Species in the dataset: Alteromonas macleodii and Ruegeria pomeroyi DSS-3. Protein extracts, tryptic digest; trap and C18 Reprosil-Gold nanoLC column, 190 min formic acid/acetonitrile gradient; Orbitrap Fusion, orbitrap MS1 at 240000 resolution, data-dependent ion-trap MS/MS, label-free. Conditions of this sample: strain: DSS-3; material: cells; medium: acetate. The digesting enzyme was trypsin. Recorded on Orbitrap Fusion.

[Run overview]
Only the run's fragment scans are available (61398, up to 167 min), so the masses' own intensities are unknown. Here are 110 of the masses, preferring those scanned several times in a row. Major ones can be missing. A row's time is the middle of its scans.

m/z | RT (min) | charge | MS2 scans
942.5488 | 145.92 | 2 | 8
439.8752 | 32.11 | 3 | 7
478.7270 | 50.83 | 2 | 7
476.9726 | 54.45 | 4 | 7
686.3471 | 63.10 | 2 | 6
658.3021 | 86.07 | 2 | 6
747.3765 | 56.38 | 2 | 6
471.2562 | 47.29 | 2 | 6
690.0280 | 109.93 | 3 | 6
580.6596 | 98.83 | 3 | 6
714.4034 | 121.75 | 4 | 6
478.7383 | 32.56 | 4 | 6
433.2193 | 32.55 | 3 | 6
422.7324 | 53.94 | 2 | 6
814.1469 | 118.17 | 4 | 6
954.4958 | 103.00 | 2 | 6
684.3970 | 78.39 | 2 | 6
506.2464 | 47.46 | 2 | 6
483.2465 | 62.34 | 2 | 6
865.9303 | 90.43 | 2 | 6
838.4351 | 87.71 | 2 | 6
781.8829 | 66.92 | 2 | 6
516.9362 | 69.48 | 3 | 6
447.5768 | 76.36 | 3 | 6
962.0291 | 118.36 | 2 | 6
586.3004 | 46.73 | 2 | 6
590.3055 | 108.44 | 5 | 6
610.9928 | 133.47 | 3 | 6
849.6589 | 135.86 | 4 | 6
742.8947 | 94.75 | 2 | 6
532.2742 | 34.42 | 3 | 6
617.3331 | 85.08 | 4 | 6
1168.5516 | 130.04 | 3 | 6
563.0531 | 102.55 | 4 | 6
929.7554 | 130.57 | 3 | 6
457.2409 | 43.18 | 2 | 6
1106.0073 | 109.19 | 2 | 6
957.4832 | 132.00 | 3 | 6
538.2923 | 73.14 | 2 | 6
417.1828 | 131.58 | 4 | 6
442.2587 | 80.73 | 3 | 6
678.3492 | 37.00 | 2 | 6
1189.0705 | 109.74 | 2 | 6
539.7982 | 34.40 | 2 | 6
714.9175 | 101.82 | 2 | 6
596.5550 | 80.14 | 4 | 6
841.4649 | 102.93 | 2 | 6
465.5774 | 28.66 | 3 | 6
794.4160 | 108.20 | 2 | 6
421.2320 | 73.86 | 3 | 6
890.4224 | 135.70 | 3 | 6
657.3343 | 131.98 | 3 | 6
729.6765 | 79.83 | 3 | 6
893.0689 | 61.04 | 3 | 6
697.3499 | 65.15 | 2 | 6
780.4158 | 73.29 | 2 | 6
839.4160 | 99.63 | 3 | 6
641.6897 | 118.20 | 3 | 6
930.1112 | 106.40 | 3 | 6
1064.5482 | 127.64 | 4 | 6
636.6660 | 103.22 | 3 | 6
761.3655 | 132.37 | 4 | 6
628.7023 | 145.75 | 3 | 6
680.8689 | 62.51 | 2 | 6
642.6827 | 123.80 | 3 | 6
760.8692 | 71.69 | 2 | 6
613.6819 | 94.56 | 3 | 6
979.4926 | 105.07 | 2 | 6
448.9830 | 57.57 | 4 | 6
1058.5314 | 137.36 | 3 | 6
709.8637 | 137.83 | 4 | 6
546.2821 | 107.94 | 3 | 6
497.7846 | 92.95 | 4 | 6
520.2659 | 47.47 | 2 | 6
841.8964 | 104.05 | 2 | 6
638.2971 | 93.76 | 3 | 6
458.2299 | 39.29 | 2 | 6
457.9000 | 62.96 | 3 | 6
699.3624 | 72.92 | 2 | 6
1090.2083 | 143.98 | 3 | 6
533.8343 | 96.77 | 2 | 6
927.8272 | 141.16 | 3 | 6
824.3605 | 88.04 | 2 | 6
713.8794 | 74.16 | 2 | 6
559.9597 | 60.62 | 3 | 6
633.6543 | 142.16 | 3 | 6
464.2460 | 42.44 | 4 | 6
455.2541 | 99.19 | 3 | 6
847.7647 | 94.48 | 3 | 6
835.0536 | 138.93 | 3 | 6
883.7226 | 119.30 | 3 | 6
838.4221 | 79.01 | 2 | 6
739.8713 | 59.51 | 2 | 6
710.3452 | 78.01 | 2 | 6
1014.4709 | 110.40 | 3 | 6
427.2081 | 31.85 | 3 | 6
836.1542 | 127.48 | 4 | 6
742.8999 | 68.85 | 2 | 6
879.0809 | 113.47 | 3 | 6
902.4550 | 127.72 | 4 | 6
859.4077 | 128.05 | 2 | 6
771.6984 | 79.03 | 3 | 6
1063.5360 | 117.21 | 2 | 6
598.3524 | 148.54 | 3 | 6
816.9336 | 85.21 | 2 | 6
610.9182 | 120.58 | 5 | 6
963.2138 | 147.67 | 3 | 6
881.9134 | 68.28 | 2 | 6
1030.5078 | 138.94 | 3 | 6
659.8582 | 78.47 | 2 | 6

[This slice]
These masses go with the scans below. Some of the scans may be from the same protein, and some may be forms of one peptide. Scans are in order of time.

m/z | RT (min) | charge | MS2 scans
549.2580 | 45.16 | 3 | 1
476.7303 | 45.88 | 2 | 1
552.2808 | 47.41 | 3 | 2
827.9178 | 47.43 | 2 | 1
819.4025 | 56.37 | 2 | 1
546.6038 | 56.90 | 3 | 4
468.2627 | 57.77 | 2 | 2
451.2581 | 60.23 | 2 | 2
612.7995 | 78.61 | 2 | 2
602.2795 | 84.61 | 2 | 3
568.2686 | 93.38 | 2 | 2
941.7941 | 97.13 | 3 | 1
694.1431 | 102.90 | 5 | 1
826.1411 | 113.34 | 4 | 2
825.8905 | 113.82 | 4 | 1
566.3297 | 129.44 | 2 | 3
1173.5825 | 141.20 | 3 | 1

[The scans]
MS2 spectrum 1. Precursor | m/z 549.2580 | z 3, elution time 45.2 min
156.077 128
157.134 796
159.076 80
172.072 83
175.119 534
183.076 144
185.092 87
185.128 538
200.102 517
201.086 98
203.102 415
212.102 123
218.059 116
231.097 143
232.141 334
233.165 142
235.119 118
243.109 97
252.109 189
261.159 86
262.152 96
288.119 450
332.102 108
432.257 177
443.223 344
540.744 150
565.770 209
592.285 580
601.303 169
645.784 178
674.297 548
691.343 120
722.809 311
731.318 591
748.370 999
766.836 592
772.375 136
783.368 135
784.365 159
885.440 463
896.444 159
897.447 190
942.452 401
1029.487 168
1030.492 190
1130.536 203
Sequence: IANGC(cam)TSGHGVC(cam)GISR 99%
Source protein: YeeE/YedE family protein (SPO1029, Q5LUM4)
Matched peaks: 157.134 = a(2); 172.072 = int(NG); 175.119 = y(1); 185.128 = b(2); 218.059 = int(GC(cam)); 243.109 = int(ANG); 252.109 = int(GHG); 262.152 = y(2); 332.102 = int(NGC(cam)); 432.257 = y(4); 443.223 = y(8) 2+; 565.770 = y(11) 2+; 592.285 = y(5); 645.784 = y(12) 2+; 674.297 = y(13) 2+; 722.809 = y(14)-NH3 2+; 731.318 = y(14) 2+; 748.370 = y(7); 766.836 = y(15) 2+; 885.440 = y(8); 942.452 = y(9); 1029.487 = y(10); 1030.492 = y(10) M+1; 1130.536 = y(11)

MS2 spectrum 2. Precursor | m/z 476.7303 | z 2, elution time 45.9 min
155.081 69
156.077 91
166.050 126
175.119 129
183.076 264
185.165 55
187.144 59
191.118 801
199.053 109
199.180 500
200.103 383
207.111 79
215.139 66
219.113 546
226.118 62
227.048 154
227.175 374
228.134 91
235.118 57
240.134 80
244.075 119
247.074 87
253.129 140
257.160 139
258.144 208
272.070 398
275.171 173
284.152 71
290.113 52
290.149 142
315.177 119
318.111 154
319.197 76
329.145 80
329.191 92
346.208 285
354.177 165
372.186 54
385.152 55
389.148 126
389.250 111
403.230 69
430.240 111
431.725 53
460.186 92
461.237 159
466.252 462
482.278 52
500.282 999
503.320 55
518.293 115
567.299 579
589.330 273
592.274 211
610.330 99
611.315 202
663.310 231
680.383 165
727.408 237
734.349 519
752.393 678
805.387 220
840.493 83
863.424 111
Sequence: FAAAMDAQK 99%
Source protein: Carbamoyl phosphate synthase small chain (carA, Q5LTN6)
Matched peaks: 191.118 = a(2); 219.113 = b(2); 257.160 = y(2)-H2O; 258.144 = y(2)-NH3; 275.171 = y(2); 290.149 = b(3); 318.111 = int(AMD); 346.208 = y(3); 389.148 = int(AAMD); 461.237 = y(4); 592.274 = y(5); 663.310 = y(6); 734.349 = y(7); 805.387 = y(8)
Likely co-fragmented peptide: AQYAETIR, 2+, precursor 476.25. Ions: 175.119 = y(1); 200.103 = b(2); 389.250 = y(3); 518.293 = y(4); 589.330 = y(5); 752.393 = y(6)

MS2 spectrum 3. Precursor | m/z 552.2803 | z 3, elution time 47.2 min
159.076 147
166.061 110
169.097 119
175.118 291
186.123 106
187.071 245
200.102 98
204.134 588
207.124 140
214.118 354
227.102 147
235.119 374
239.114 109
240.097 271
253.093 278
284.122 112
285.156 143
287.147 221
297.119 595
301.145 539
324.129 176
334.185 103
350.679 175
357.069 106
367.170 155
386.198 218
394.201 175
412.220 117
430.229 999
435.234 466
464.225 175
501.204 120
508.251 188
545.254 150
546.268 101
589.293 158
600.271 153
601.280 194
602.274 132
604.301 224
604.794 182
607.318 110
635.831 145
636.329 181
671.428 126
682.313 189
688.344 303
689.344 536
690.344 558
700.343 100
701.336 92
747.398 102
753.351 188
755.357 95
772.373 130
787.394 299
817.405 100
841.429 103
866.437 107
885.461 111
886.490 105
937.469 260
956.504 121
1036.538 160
Sequence: QQGAPHVALAHDPEGK 99%
Source protein: Carbamoyl phosphate synthase small chain (carA, Q5LTN6)
Matched peaks: 159.076 = int(EG-CO); 169.097 = int(AP); 186.123 = y(2)-H2O; 187.071 = int(EG); 204.134 = y(2); 207.124 = int(PH-CO); 227.102 = int(PE); 235.119 = int(PH); 239.114 = b(2)-H2O; 240.097 = b(2)-NH3; 253.093 = int(HD); 284.122 = int(PEG); 297.119 = b(3)-NH3; 301.145 = b(6)-H2O 2+; 324.129 = int(AHD); 334.185 = int(PHV); 350.679 = b(7)-H2O 2+; 367.170 = b(4)-H2O; 386.198 = b(8)-H2O 2+; 412.220 = y(4)-H2O; 430.229 = y(4); 464.225 = b(5)-H2O; 545.254 = y(5); 601.280 = b(6)-H2O; 602.274 = b(6)-NH3; 604.301 = b(12)-H2O 2+; 604.794 = b(12)-NH3 2+; 635.831 = y(12) 2+; 636.329 = y(12) 2+ M+1; 682.313 = y(6); 700.343 = b(7)-H2O; 701.336 = b(7)-NH3; 753.351 = y(7); 772.373 = b(8)-NH3; 866.437 = y(8); 885.461 = b(9)-NH3; 937.469 = y(9); 1036.538 = y(10)

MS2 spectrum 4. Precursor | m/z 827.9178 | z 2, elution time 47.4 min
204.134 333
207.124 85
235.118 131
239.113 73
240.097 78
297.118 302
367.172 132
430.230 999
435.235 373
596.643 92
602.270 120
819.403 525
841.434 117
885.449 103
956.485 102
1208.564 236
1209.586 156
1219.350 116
Sequence: QQGAPHVALAHDPEGK 60%; else anything else 40%
Source protein: Carbamoyl phosphate synthase small chain (carA, Q5LTN6), if the peptide is right
Matched peaks: 204.134 = y(2); 207.124 = int(PH-CO); 235.118 = int(PH); 239.113 = b(2)-H2O; 240.097 = b(2)-NH3; 297.118 = b(3)-NH3; 367.172 = b(4)-H2O; 430.230 = y(4); 602.270 = b(6)-NH3; 819.403 = parent-NH3 2+; 885.449 = b(9)-NH3; 956.485 = b(10)-NH3; 1208.564 = b(12)-NH3

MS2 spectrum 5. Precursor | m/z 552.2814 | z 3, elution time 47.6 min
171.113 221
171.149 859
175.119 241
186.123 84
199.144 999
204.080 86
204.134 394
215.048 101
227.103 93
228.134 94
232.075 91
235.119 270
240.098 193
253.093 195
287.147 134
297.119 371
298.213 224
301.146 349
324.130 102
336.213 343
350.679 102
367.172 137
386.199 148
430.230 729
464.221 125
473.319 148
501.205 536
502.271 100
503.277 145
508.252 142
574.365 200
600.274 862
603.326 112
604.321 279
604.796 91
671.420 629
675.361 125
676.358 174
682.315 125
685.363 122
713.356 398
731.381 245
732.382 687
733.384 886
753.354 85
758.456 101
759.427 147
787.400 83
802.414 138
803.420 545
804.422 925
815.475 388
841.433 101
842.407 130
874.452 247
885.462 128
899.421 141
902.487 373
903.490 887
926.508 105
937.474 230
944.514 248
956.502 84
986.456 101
Same precursor as scan 3 and at about the same time. Recurring here: scan 3's y(2), y(4), y(6), y(7) and y(9).
Sequence: QQGAPHVALAHDPEGK 90%
Source protein: Carbamoyl phosphate synthase small chain (carA, Q5LTN6)
Matched peaks: 186.123 = y(2)-H2O; 204.134 = y(2); 240.098 = b(2)-NH3; 297.119 = b(3)-NH3; 301.146 = b(6)-H2O 2+; 324.130 = int(AHD); 350.679 = b(7)-H2O 2+; 367.172 = b(4)-H2O; 386.199 = b(8)-H2O 2+; 430.230 = y(4); 464.221 = b(5)-H2O; 604.796 = b(12)-NH3 2+; 682.315 = y(6); 753.354 = y(7); 885.462 = b(9)-NH3; 902.487 = b(9); 937.474 = y(9); 956.502 = b(10)-NH3
Likely co-fragmented peptide: DRGGDVIEGSPTAVKR, 3+, precursor 552.96. Ions: 175.119 = y(1); 473.319 = y(4); 501.205 = b(5); 574.365 = y(5); 600.274 = b(6); 671.420 = y(6); 713.356 = b(7); 758.456 = y(7); 815.475 = y(8); 899.421 = b(9); 944.514 = y(9); 986.456 = b(10)

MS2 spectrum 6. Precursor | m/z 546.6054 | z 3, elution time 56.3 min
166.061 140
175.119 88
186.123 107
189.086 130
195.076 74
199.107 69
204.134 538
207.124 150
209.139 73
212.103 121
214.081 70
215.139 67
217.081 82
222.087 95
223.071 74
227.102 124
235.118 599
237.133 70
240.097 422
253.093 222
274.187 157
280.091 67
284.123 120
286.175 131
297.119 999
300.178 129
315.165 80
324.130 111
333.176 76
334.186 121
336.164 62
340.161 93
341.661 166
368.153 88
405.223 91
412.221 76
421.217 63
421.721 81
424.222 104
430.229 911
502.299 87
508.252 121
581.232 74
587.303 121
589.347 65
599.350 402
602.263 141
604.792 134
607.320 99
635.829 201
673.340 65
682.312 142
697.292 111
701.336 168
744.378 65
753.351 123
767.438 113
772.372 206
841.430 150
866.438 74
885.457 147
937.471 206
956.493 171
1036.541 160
Compared with scan 3, the neutral mass is about 17.02 Da lighter. The peaks in common include scan 3's y(2), y(4), y(6), y(7), y(8), y(9), y(10) and y(12) 2+.
Sequence: (pyro)-QQGAPHVALAHDPEGK 99%
Source protein: Carbamoyl phosphate synthase small chain (carA, Q5LTN6)
Matched peaks: 186.123 = y(2)-H2O; 199.107 = int(PE-CO); 204.134 = y(2); 207.124 = int(PH-CO); 209.139 = int(HV-CO); 212.103 = a(2); 222.087 = b(2)-H2O; 223.071 = b(2)-NH3; 227.102 = int(PE); 235.118 = int(PH); 237.133 = int(HV); 240.097 = b(2); 253.093 = int(HD); 280.091 = b(3)-NH3; 284.123 = int(PEG); 297.119 = b(3); 315.165 = y(3)-H2O; 324.130 = int(AHD); 333.176 = y(3); 334.186 = int(PHV); 340.161 = a(4); 341.661 = y(6) 2+; 368.153 = b(4); 405.223 = int(APHV); 412.221 = y(4)-H2O; 430.229 = y(4); 587.303 = y(11) 2+; 589.347 = int(PHVALA); 602.263 = b(6); 604.792 = b(12) 2+; 635.829 = y(12) 2+; 673.340 = a(7); 682.312 = y(6); 701.336 = b(7); 744.378 = a(8); 753.351 = y(7); 772.372 = b(8); 866.438 = y(8); 885.457 = b(9); 937.471 = y(9); 956.493 = b(10); 1036.541 = y(10)

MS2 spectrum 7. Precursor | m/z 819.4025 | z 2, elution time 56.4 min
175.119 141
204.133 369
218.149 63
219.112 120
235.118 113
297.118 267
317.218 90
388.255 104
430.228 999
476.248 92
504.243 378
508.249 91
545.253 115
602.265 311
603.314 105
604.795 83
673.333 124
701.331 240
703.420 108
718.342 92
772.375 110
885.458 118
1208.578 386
Same neutral mass as scan 6, at another charge and at about the same time. Recurring here: that scan's b(3), b(6), b(7), b(8), b(9), b(12) 2+, y(2) and y(4).
Sequence: (pyro)-QQGAPHVALAHDPEGK 99%
Source protein: Carbamoyl phosphate synthase small chain (carA, Q5LTN6)
Matched peaks: 204.133 = y(2); 235.118 = int(PH); 297.118 = b(3); 430.228 = y(4); 545.253 = y(5); 602.265 = b(6); 604.795 = b(12) 2+; 701.331 = b(7); 772.375 = b(8); 885.458 = b(9); 1208.578 = b(12)

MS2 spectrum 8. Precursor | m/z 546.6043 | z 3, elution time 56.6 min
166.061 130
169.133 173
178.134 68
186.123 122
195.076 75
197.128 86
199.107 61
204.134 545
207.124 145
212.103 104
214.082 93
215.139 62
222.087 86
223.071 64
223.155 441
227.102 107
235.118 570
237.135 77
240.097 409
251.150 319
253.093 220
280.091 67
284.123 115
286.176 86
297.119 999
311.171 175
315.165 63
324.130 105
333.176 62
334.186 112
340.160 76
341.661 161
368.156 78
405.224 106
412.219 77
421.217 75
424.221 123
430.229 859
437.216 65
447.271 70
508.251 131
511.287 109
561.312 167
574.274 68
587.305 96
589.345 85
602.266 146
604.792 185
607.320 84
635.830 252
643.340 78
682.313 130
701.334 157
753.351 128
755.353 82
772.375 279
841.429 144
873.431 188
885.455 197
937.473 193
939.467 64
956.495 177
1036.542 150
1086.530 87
The same neutral mass as scan 7, at another charge and at about the same time. Shared peaks include scan 7's b(3), b(6), b(7), b(8), b(9), b(12) 2+, y(2) and y(4).
Sequence: (pyro)-QQGAPHVALAHDPEGK 99%
Source protein: Carbamoyl phosphate synthase small chain (carA, Q5LTN6)
Matched peaks: 186.123 = y(2)-H2O; 199.107 = int(PE-CO); 204.134 = y(2); 207.124 = int(PH-CO); 212.103 = a(2); 222.087 = b(2)-H2O; 223.071 = b(2)-NH3; 227.102 = int(PE); 235.118 = int(PH); 237.135 = int(HV); 240.097 = b(2); 253.093 = int(HD); 280.091 = b(3)-NH3; 284.123 = int(PEG); 297.119 = b(3); 315.165 = y(3)-H2O; 324.130 = int(AHD); 333.176 = y(3); 334.186 = int(PHV); 340.160 = a(4); 341.661 = y(6) 2+; 368.156 = b(4); 405.224 = int(APHV); 412.219 = y(4)-H2O; 430.229 = y(4); 437.216 = int(LAHD); 574.274 = a(6); 587.305 = y(11) 2+; 589.345 = int(PHVALA); 602.266 = b(6); 604.792 = b(12) 2+; 635.830 = y(12) 2+; 682.313 = y(6); 701.334 = b(7); 753.351 = y(7); 755.353 = b(8)-NH3; 772.375 = b(8); 885.455 = b(9); 937.473 = y(9); 939.467 = b(10)-NH3; 956.495 = b(10); 1036.542 = y(10)

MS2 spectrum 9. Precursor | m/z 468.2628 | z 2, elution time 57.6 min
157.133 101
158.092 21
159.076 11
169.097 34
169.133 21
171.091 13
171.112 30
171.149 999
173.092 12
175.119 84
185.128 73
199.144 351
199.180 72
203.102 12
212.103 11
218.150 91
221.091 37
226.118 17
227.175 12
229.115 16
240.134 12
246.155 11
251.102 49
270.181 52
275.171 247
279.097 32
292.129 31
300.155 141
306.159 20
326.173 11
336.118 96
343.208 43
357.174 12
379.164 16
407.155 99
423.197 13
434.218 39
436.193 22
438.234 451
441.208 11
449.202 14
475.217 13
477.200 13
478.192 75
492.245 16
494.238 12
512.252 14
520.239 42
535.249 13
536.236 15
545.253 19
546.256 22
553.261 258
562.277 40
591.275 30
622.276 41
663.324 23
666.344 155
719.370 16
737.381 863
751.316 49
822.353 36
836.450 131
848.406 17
Sequence: VVAIDYGAK 99%
Source protein: Carbamoyl phosphate synthase small chain (carA, Q5LTN6)
Matched peaks: 157.133 = int(AI-CO); 171.112 = int(VA); 171.149 = a(2); 185.128 = int(AI); 199.144 = b(2); 218.150 = y(2); 221.091 = int(YG); 251.102 = int(DY-CO); 270.181 = b(3); 275.171 = y(3); 279.097 = int(DY); 292.129 = int(YGA); 300.155 = int(AID); 336.118 = int(DYG); 407.155 = int(DYGA); 438.234 = y(4); 449.202 = int(IDYG); 535.249 = y(5)-H2O; 536.236 = y(5)-NH3; 553.261 = y(5); 666.344 = y(6); 719.370 = y(7)-H2O; 737.381 = y(7); 836.450 = y(8)
Likely co-fragmented peptide: LIPAGTGGATQQMR, 3+, precursor 467.58. Ions: 175.119 = y(1); 227.175 = b(2); 306.159 = y(2); 434.218 = y(3); 562.277 = y(4); 663.324 = y(5); 848.406 = y(8)

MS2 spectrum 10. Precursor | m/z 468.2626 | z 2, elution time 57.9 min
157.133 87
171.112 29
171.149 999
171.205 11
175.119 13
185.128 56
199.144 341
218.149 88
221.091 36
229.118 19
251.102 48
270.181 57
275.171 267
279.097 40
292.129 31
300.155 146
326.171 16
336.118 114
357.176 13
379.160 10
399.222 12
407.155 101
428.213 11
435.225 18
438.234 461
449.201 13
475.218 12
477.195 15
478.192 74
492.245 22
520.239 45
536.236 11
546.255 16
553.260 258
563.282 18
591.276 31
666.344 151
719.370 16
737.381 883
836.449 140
Same precursor as scan 9 and at about the same time. Shared peaks include that scan's b(3), y(2), y(3), y(4), y(5), y(6), y(7) and y(8).
Sequence: VVAIDYGAK 99%
Source protein: Carbamoyl phosphate synthase small chain (carA, Q5LTN6)
Matched peaks: 157.133 = int(AI-CO); 171.112 = int(VA); 171.149 = a(2); 185.128 = int(AI); 199.144 = b(2); 218.149 = y(2); 221.091 = int(YG); 229.118 = int(ID); 251.102 = int(DY-CO); 270.181 = b(3); 275.171 = y(3); 279.097 = int(DY); 292.129 = int(YGA); 300.155 = int(AID); 336.118 = int(DYG); 399.222 = int(VAID); 407.155 = int(DYGA); 438.234 = y(4); 449.201 = int(IDYG); 536.236 = y(5)-NH3; 553.260 = y(5); 666.344 = y(6); 719.370 = y(7)-H2O; 737.381 = y(7); 836.449 = y(8)

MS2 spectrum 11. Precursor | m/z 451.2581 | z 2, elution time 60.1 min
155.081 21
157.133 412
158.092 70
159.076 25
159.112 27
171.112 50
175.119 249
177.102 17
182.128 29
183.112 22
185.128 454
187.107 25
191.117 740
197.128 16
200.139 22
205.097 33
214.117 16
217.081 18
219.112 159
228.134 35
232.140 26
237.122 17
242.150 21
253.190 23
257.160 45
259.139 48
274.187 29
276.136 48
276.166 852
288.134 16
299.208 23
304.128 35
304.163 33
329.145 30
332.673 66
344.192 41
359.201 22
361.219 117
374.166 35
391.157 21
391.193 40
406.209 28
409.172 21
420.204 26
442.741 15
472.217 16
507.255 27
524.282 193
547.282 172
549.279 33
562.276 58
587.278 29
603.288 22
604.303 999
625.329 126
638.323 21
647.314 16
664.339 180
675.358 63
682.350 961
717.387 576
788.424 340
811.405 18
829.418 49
Sequence: IAIGGVDTR 99%
Source protein: Carbamoyl phosphate synthase small chain (carA, Q5LTN6)
Matched peaks: 157.133 = a(2); 158.092 = y(1)-NH3; 171.112 = int(IG); 175.119 = y(1); 185.128 = b(2); 214.117 = int(GGV); 217.081 = int(DT); 228.134 = int(IGG); 237.122 = y(4)-NH3 2+; 242.150 = int(AIG); 259.139 = y(2)-NH3; 276.166 = y(2); 329.145 = int(GGVD); 359.201 = y(7) 2+; 374.166 = y(3)-NH3; 391.193 = y(3); 442.741 = parent-NH3 2+; 547.282 = y(5); 587.278 = y(6)-NH3; 604.303 = y(6); 717.387 = y(7); 788.424 = y(8)
Likely co-fragmented peptide: AFGTYSVR, 2+, precursor 450.73. Ions: 219.112 = b(2); 274.187 = y(2); 276.136 = b(3); 361.219 = y(3); 524.282 = y(4); 625.329 = y(5); 682.350 = y(6); 829.418 = y(7)

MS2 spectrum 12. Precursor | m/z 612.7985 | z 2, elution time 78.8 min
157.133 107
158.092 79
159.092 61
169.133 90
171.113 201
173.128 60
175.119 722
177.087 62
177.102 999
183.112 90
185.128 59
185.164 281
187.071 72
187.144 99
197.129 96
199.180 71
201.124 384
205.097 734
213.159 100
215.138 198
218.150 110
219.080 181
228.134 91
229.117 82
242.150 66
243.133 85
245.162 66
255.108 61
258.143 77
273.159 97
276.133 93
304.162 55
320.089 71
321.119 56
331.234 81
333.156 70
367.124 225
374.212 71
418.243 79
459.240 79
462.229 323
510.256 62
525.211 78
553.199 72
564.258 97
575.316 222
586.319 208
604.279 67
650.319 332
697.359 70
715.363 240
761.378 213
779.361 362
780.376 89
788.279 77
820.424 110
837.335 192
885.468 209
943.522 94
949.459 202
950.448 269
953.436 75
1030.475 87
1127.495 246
Sequence: GFAGLEGM(ox)DLAK 99%
Source protein: Carbamoyl phosphate synthase small chain (carA, Q5LTN6)
Matched peaks: 177.102 = a(2); 201.124 = y(2)-NH3; 205.097 = b(2); 218.150 = y(2); 242.150 = int(AGL); 276.133 = b(3); 320.089 = int(GM(ox)D); 331.234 = y(3); 333.156 = b(4); 586.319 = y(6)-CH4SO; 650.319 = y(6); 715.363 = y(7)-CH4SO; 779.361 = y(7); 885.468 = y(9)-CH4SO; 949.459 = y(9)

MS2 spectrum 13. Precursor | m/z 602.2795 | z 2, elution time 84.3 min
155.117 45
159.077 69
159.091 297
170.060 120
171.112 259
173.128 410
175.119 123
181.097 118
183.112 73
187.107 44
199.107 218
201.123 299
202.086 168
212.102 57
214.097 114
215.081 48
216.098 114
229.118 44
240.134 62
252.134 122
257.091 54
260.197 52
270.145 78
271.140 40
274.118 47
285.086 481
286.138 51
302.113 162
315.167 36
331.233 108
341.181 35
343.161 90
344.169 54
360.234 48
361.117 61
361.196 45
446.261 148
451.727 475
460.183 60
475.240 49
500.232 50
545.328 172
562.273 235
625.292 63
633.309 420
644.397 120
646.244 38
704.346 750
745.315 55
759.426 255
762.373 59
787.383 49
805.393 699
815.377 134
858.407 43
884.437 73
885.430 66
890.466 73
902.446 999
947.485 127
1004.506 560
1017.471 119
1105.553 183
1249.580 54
Sequence: WDPTAASNWR 99%
Source protein: Carbamoyl phosphate synthase small chain (carA, Q5LTN6)
Matched peaks: 159.077 = int(AS); 159.091 = imm. W; 171.112 = int(PT-CO); 175.119 = y(1); 181.097 = int(PT-H2O); 199.107 = int(PT); 252.134 = int(PTA-H2O); 270.145 = int(PTA); 274.118 = a(2); 302.113 = b(2); 341.181 = int(PTAA); 344.169 = y(2)-NH3; 361.196 = y(2); 451.727 = y(8) 2+; 475.240 = y(3); 500.232 = y(9)-H2O 2+; 562.273 = y(4); 633.309 = y(5); 704.346 = y(6); 787.383 = y(7)-H2O; 805.393 = y(7); 884.437 = y(8)-H2O; 902.446 = y(8); 1017.471 = y(9)
Likely co-fragmented peptide: VTGGMDVVDAIK, 2+, precursor 602.82. Ions: 201.123 = b(2); 260.197 = y(2); 315.167 = b(4); 331.233 = y(3); 446.261 = y(4); 545.328 = y(5); 644.397 = y(6); 759.426 = y(7); 890.466 = y(8); 947.485 = y(9); 1004.506 = y(10); 1105.553 = y(11)

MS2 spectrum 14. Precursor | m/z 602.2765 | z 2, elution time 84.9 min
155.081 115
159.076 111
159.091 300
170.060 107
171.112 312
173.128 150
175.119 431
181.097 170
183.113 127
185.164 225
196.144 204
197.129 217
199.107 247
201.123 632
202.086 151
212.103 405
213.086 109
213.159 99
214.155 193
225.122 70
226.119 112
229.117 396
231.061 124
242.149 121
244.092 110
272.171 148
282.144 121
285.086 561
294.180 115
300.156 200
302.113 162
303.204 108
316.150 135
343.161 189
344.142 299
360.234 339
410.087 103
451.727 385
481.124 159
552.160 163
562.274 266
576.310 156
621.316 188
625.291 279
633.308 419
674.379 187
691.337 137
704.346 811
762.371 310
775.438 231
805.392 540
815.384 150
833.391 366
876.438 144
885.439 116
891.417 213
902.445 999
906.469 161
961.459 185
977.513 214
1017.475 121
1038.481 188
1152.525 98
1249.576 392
Same precursor as scan 13. The peaks in common include that scan's y(1), y(4), y(5), y(6), y(7), y(8), y(8) 2+ and y(9).
Sequence: WDPTAASNWR 90%
Source protein: Carbamoyl phosphate synthase small chain (carA, Q5LTN6)
Matched peaks: 159.091 = imm. W; 175.119 = y(1); 302.113 = b(2); 451.727 = y(8) 2+; 562.274 = y(4); 633.308 = y(5); 704.346 = y(6); 805.392 = y(7); 902.445 = y(8); 1017.475 = y(9)
Likely co-fragmented peptide: INDIVPNFEADTDKGR, 3+, precursor 601.97. Ions: 343.161 = b(3); 360.234 = y(3); 576.310 = y(5); 691.337 = y(6); 762.371 = y(7); 891.417 = y(8); 1038.481 = y(9); 1152.525 = y(10); 1249.576 = y(11)

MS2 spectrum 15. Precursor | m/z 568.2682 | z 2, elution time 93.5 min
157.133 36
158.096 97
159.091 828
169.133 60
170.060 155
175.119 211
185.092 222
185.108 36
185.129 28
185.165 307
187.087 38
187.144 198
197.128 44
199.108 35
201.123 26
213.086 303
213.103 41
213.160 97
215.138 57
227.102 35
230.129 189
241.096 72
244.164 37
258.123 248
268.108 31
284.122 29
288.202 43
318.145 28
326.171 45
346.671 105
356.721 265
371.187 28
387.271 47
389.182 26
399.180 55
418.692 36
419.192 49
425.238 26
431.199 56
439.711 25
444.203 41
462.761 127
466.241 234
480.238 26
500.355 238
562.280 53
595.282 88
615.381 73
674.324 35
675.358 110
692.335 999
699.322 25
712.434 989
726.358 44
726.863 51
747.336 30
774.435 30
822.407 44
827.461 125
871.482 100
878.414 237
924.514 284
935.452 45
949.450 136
Sequence: WAWPEGYAR 99%
Source protein: Carbamoyl phosphate synthase small chain (carA, Q5LTN6)
Matched peaks: 159.091 = imm. W; 175.119 = y(1); 199.108 = int(PE-CO); 227.102 = int(PE); 230.129 = a(2); 258.123 = b(2); 284.122 = int(PEG); 346.671 = y(6) 2+; 431.199 = y(7)-NH3 2+; 439.711 = y(7) 2+; 444.203 = b(3); 466.241 = y(4); 595.282 = y(5); 674.324 = y(6)-H2O; 692.335 = y(6); 878.414 = y(7); 949.450 = y(8)
Likely co-fragmented peptide: VLPDPDLVIR, 2+, precursor 568.84. Ions: 213.160 = b(2); 288.202 = y(2); 387.271 = y(3); 425.238 = b(4); 500.355 = y(4); 615.381 = y(5); 712.434 = y(6); 827.461 = y(7); 924.514 = y(8)

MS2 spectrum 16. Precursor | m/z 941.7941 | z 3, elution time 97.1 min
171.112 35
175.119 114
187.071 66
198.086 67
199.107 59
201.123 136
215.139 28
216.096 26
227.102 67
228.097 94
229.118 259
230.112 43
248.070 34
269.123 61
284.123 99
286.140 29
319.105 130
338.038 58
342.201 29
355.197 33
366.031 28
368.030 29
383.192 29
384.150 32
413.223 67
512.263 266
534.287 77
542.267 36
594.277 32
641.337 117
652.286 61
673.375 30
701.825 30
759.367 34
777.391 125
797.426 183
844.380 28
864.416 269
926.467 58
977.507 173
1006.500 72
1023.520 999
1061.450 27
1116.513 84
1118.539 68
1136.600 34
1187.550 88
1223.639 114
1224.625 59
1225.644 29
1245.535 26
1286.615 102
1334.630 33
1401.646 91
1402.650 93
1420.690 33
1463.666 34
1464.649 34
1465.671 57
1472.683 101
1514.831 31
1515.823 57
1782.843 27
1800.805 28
Sequence: VEITSMNHGFAVDAQSLPEGVVETHR 99%
Source protein: Carbamoyl phosphate synthase small chain (carA, Q5LTN6)
Matched peaks: 171.112 = int(AV); 175.119 = y(1); 187.071 = int(DA); 198.086 = int(QS-H2O); 199.107 = int(PE-CO); 201.123 = a(2); 215.139 = int(IT); 216.096 = int(QS); 227.102 = int(PE); 229.118 = b(2); 284.123 = int(PEG); 286.140 = int(AVD); 342.201 = b(3); 383.192 = int(PEGV); 413.223 = y(3); 512.263 = y(9) 2+; 542.267 = y(4); 594.277 = b(11) 2+; 641.337 = y(5); 797.426 = y(7); 926.467 = y(8); 1006.500 = y(9)-NH3; 1023.520 = y(9); 1116.513 = b(10); 1136.600 = y(10); 1187.550 = b(11); 1223.639 = y(11); 1286.615 = b(12); 1401.646 = b(13); 1402.650 = b(13) M+1; 1472.683 = b(14); 1782.843 = b(17)-H2O

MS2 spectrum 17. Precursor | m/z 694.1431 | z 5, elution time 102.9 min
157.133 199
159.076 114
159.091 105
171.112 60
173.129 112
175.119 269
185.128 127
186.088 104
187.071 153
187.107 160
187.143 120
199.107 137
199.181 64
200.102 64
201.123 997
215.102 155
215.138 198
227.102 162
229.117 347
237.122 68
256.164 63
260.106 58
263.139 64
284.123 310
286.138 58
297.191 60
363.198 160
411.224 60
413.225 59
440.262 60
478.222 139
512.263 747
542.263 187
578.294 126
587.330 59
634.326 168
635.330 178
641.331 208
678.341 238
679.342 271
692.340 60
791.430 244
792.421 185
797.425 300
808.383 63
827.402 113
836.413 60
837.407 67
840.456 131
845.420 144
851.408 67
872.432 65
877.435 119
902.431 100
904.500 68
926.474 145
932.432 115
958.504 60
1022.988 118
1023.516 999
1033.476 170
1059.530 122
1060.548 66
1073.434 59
Relative to scan 16, this peptide measures about 643.32 Da heavier. The peaks in common include that scan's y(1), y(3), y(4), y(5), y(7), y(8), y(9) and y(9) 2+. Moved by the same mass: scan 16's b(2) to 872.432 (b(8) here).
Sequence: DLETGKVEITSMNHGFAVDAQSLPEGVVETHR 90%
Source protein: Carbamoyl phosphate synthase small chain (carA, Q5LTN6)
Matched peaks: 159.076 = int(TG); 171.112 = int(AV); 175.119 = y(1); 187.071 = int(DA); 187.107 = int(VD-CO); 187.143 = int(IT-CO); 199.107 = int(PE-CO); 200.102 = int(AQ); 201.123 = a(2); 215.102 = int(VD); 215.138 = int(IT); 227.102 = int(PE); 229.117 = b(2); 256.164 = int(GVV); 284.123 = int(PEG); 286.138 = int(AVD); 363.198 = b(7)-H2O 2+; 413.225 = y(3); 512.263 = y(9) 2+; 542.263 = y(4); 578.294 = b(11)-H2O 2+; 641.331 = y(5); 797.425 = y(7); 845.420 = y(16)-H2O 2+; 872.432 = b(8); 926.474 = y(8); 1022.988 = b(19) 2+; 1023.516 = y(9)

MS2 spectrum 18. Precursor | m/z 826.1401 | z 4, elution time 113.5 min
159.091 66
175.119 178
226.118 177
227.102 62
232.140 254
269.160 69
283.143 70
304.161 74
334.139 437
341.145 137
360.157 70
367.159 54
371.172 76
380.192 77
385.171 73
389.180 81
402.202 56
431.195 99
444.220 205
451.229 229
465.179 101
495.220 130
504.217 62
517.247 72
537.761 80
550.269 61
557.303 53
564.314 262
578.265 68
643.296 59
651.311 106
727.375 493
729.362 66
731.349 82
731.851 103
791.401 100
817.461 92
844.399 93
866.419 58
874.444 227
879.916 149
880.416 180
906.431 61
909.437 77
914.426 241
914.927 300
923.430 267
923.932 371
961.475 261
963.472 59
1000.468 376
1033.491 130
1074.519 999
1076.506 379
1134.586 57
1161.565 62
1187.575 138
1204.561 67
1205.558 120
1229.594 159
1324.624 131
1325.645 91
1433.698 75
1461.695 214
Sequence: MSERPVFSVQYHPEASPGPQDSFYLFER as its M+1 isotope 99%
Source protein: Carbamoyl phosphate synthase small chain (carA, Q5LTN6)
Matched peaks: 175.119 = y(1); 226.118 = y(3) 2+; 227.102 = int(PE); 304.161 = y(2); 341.145 = int(PQD); 380.192 = int(PGPQ); 385.171 = int(PEAS); 451.229 = y(3); 495.220 = int(PGPQD); 504.217 = b(4); 564.314 = y(4); 651.311 = y(10) 2+; 727.375 = y(5); 731.349 = b(12) 2+; 731.851 = b(12) 2+ M+1; 844.399 = b(14) 2+; 874.444 = y(6); 879.916 = b(15) 2+; 880.416 = b(15) 2+ M+1; 914.426 = b(16)-H2O 2+; 914.927 = b(16)-H2O 2+ M+1; 923.430 = b(16) 2+; 923.932 = b(16) 2+ M+1; 961.475 = y(7); 1000.468 = b(18) 2+; 1076.506 = y(8); 1161.565 = b(10); 1204.561 = y(9); 1205.558 = y(9) M+1; 1324.624 = b(11); 1433.698 = a(12); 1461.695 = b(12)

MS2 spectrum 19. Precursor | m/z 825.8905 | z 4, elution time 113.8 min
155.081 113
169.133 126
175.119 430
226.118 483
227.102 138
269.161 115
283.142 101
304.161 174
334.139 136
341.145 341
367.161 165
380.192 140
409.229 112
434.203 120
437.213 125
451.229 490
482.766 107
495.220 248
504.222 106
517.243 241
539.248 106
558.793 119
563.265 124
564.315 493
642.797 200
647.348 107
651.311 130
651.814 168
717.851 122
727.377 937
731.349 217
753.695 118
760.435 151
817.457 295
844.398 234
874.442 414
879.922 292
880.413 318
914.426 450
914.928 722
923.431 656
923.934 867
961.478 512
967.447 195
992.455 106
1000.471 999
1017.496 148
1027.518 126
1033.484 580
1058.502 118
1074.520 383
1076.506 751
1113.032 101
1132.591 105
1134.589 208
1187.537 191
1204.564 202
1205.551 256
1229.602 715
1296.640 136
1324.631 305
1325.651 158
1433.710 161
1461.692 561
Sequence: MSERPVFSVQYHPEASPGPQDSFYLFER 99%
Source protein: Carbamoyl phosphate synthase small chain (carA, Q5LTN6)
Matched peaks: 155.081 = int(PG); 175.119 = y(1); 226.118 = y(3) 2+; 227.102 = int(PE); 283.142 = int(GPQ); 304.161 = y(2); 341.145 = int(PQD); 380.192 = int(PGPQ); 434.203 = y(3)-NH3; 451.229 = y(3); 495.220 = int(PGPQD); 504.222 = b(4); 539.248 = int(PEASPG); 563.265 = b(14) 3+; 564.315 = y(4); 642.797 = y(10)-NH3 2+; 651.311 = y(10) 2+; 651.814 = y(10) 2+ M+1; 727.377 = y(5); 731.349 = b(12) 2+; 844.398 = b(14) 2+; 874.442 = y(6); 879.922 = b(15) 2+; 914.426 = b(16)-H2O 2+; 914.928 = b(16)-H2O 2+ M+1; 923.431 = b(16) 2+; 923.934 = b(16) 2+ M+1; 961.478 = y(7); 1000.471 = b(18) 2+; 1058.502 = y(8)-H2O; 1076.506 = y(8); 1113.032 = b(20) 2+; 1187.537 = y(9)-NH3; 1204.564 = y(9); 1205.551 = b(22)-NH3 2+; 1296.640 = a(11); 1324.631 = b(11); 1461.692 = b(12)

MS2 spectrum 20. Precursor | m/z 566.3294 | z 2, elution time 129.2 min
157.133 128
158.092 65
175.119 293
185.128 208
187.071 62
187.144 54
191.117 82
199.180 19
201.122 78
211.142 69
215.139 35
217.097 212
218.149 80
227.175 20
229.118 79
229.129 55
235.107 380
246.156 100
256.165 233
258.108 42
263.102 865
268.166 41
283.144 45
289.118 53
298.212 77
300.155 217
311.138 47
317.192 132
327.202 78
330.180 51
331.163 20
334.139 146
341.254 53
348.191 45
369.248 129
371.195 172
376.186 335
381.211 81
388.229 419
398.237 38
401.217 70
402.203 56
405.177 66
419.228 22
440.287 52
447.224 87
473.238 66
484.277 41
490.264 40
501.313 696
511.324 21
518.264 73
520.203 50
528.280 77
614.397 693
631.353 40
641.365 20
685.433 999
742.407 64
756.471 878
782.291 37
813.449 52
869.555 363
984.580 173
Sequence: FDLAALIAAAR 99%
Source protein: Carbamoyl phosphate synthase small chain (carA, Q5LTN6)
Matched peaks: 157.133 = int(LA-CO); 158.092 = y(1)-NH3; 175.119 = y(1); 185.128 = int(LA); 199.180 = int(LI-CO); 201.122 = int(DL-CO); 227.175 = int(LI); 229.118 = int(DL); 229.129 = y(2)-NH3; 235.107 = a(2); 246.156 = y(2); 256.165 = int(LAA); 263.102 = b(2); 298.212 = int(ALI); 300.155 = int(DLA); 317.192 = y(3); 327.202 = int(IAAA); 348.191 = a(3); 369.248 = int(LAAL); 371.195 = int(DLAA); 376.186 = b(3); 388.229 = y(4); 419.228 = a(4); 447.224 = b(4); 484.277 = y(10)-NH3 2+; 490.264 = a(5); 501.313 = y(5); 518.264 = b(5); 614.397 = y(6); 685.433 = y(7); 756.471 = y(8); 869.555 = y(9); 984.580 = y(10)
Likely co-fragmented peptide: FDAGEFDVATIFYAK, 3+, precursor 565.27. Ions: 218.149 = y(2); 334.139 = b(3); 381.211 = y(3); 520.203 = b(5); 528.280 = y(4); 641.365 = y(5); 742.407 = y(6); 813.449 = y(7)

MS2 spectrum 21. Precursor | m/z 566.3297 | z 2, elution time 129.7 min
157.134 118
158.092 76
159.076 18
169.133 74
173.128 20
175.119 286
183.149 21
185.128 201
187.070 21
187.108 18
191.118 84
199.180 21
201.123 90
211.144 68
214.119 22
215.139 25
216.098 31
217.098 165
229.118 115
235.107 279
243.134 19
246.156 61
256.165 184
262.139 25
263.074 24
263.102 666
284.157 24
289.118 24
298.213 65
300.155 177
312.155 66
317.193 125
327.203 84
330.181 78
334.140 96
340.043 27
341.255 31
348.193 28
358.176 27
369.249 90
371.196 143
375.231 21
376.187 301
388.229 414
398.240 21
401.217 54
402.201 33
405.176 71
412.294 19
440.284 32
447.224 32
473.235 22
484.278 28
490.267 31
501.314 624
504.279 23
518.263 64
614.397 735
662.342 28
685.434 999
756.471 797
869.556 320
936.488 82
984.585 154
Same precursor as scan 20. The peaks in common include scan 20's y(3), y(4), y(5), y(6), y(7), y(8), y(9) and y(10).
Sequence: FDLAALIAAAR 99%
Source protein: Carbamoyl phosphate synthase small chain (carA, Q5LTN6)
Matched peaks: 157.134 = int(LA-CO); 158.092 = y(1)-NH3; 175.119 = y(1); 185.128 = int(LA); 201.123 = int(DL-CO); 214.119 = int(AAA); 229.118 = int(DL); 235.107 = a(2); 246.156 = y(2); 256.165 = int(LAA); 263.102 = b(2); 298.213 = int(ALI); 300.155 = int(DLA); 317.193 = y(3); 327.203 = int(IAAA); 348.193 = a(3); 358.176 = b(3)-H2O; 369.249 = int(LAAL); 376.187 = b(3); 388.229 = y(4); 447.224 = b(4); 484.278 = y(10)-NH3 2+; 490.267 = a(5); 501.314 = y(5); 518.263 = b(5); 614.397 = y(6); 685.434 = y(7); 756.471 = y(8); 869.556 = y(9); 984.585 = y(10)

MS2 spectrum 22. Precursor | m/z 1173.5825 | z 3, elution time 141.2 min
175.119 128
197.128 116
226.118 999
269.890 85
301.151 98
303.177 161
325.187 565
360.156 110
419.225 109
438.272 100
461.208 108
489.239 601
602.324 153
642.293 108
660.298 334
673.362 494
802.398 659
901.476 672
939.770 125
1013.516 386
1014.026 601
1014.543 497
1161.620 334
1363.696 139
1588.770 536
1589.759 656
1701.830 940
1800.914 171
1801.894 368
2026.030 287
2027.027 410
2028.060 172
Sequence: no confident match

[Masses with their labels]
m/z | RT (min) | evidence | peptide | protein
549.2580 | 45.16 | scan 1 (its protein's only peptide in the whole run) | IANGC(cam)TSGHGVC(cam)GISR | YeeE/YedE family protein (Q5LUM4) (rests on one peptide)
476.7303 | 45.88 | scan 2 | FAAAMDAQK | carA
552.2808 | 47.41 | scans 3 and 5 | QQGAPHVALAHDPEGK | carA
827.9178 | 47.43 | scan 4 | QQGAPHVALAHDPEGK (uncertain) | carA, if the peptide is right
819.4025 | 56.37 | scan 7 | (pyro)-QQGAPHVALAHDPEGK | carA
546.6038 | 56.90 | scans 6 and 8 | (pyro)-QQGAPHVALAHDPEGK | carA
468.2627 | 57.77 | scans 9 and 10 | VVAIDYGAK | carA
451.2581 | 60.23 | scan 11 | IAIGGVDTR | carA
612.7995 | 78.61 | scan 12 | GFAGLEGM(ox)DLAK | carA
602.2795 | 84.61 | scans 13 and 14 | WDPTAASNWR | carA
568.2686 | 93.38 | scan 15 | WAWPEGYAR | carA
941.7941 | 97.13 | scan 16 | VEITSMNHGFAVDAQSLPEGVVETHR | carA
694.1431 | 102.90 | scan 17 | DLETGKVEITSMNHGFAVDAQSLPEGVVETHR | carA
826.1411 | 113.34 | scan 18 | MSERPVFSVQYHPEASPGPQDSFYLFER as its M+1 isotope | carA
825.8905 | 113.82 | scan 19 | MSERPVFSVQYHPEASPGPQDSFYLFER | carA
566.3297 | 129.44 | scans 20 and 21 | FDLAALIAAAR | carA
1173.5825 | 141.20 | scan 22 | unknown | -

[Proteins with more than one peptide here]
- Scans 2, 3, 5, 6, 7, 8, 9, 10, 11, 12, 13, 14, 15, 16, 17, 18, 19, 20 and 21: 11 peptides of Carbamoyl phosphate synthase small chain (carA, Q5LTN6). These scans cover residues 90-99, 114-122, 130-168, 183-191, 199-207, 306-337 and 349-385 of its 388 residues. Scan 4 may belong here too.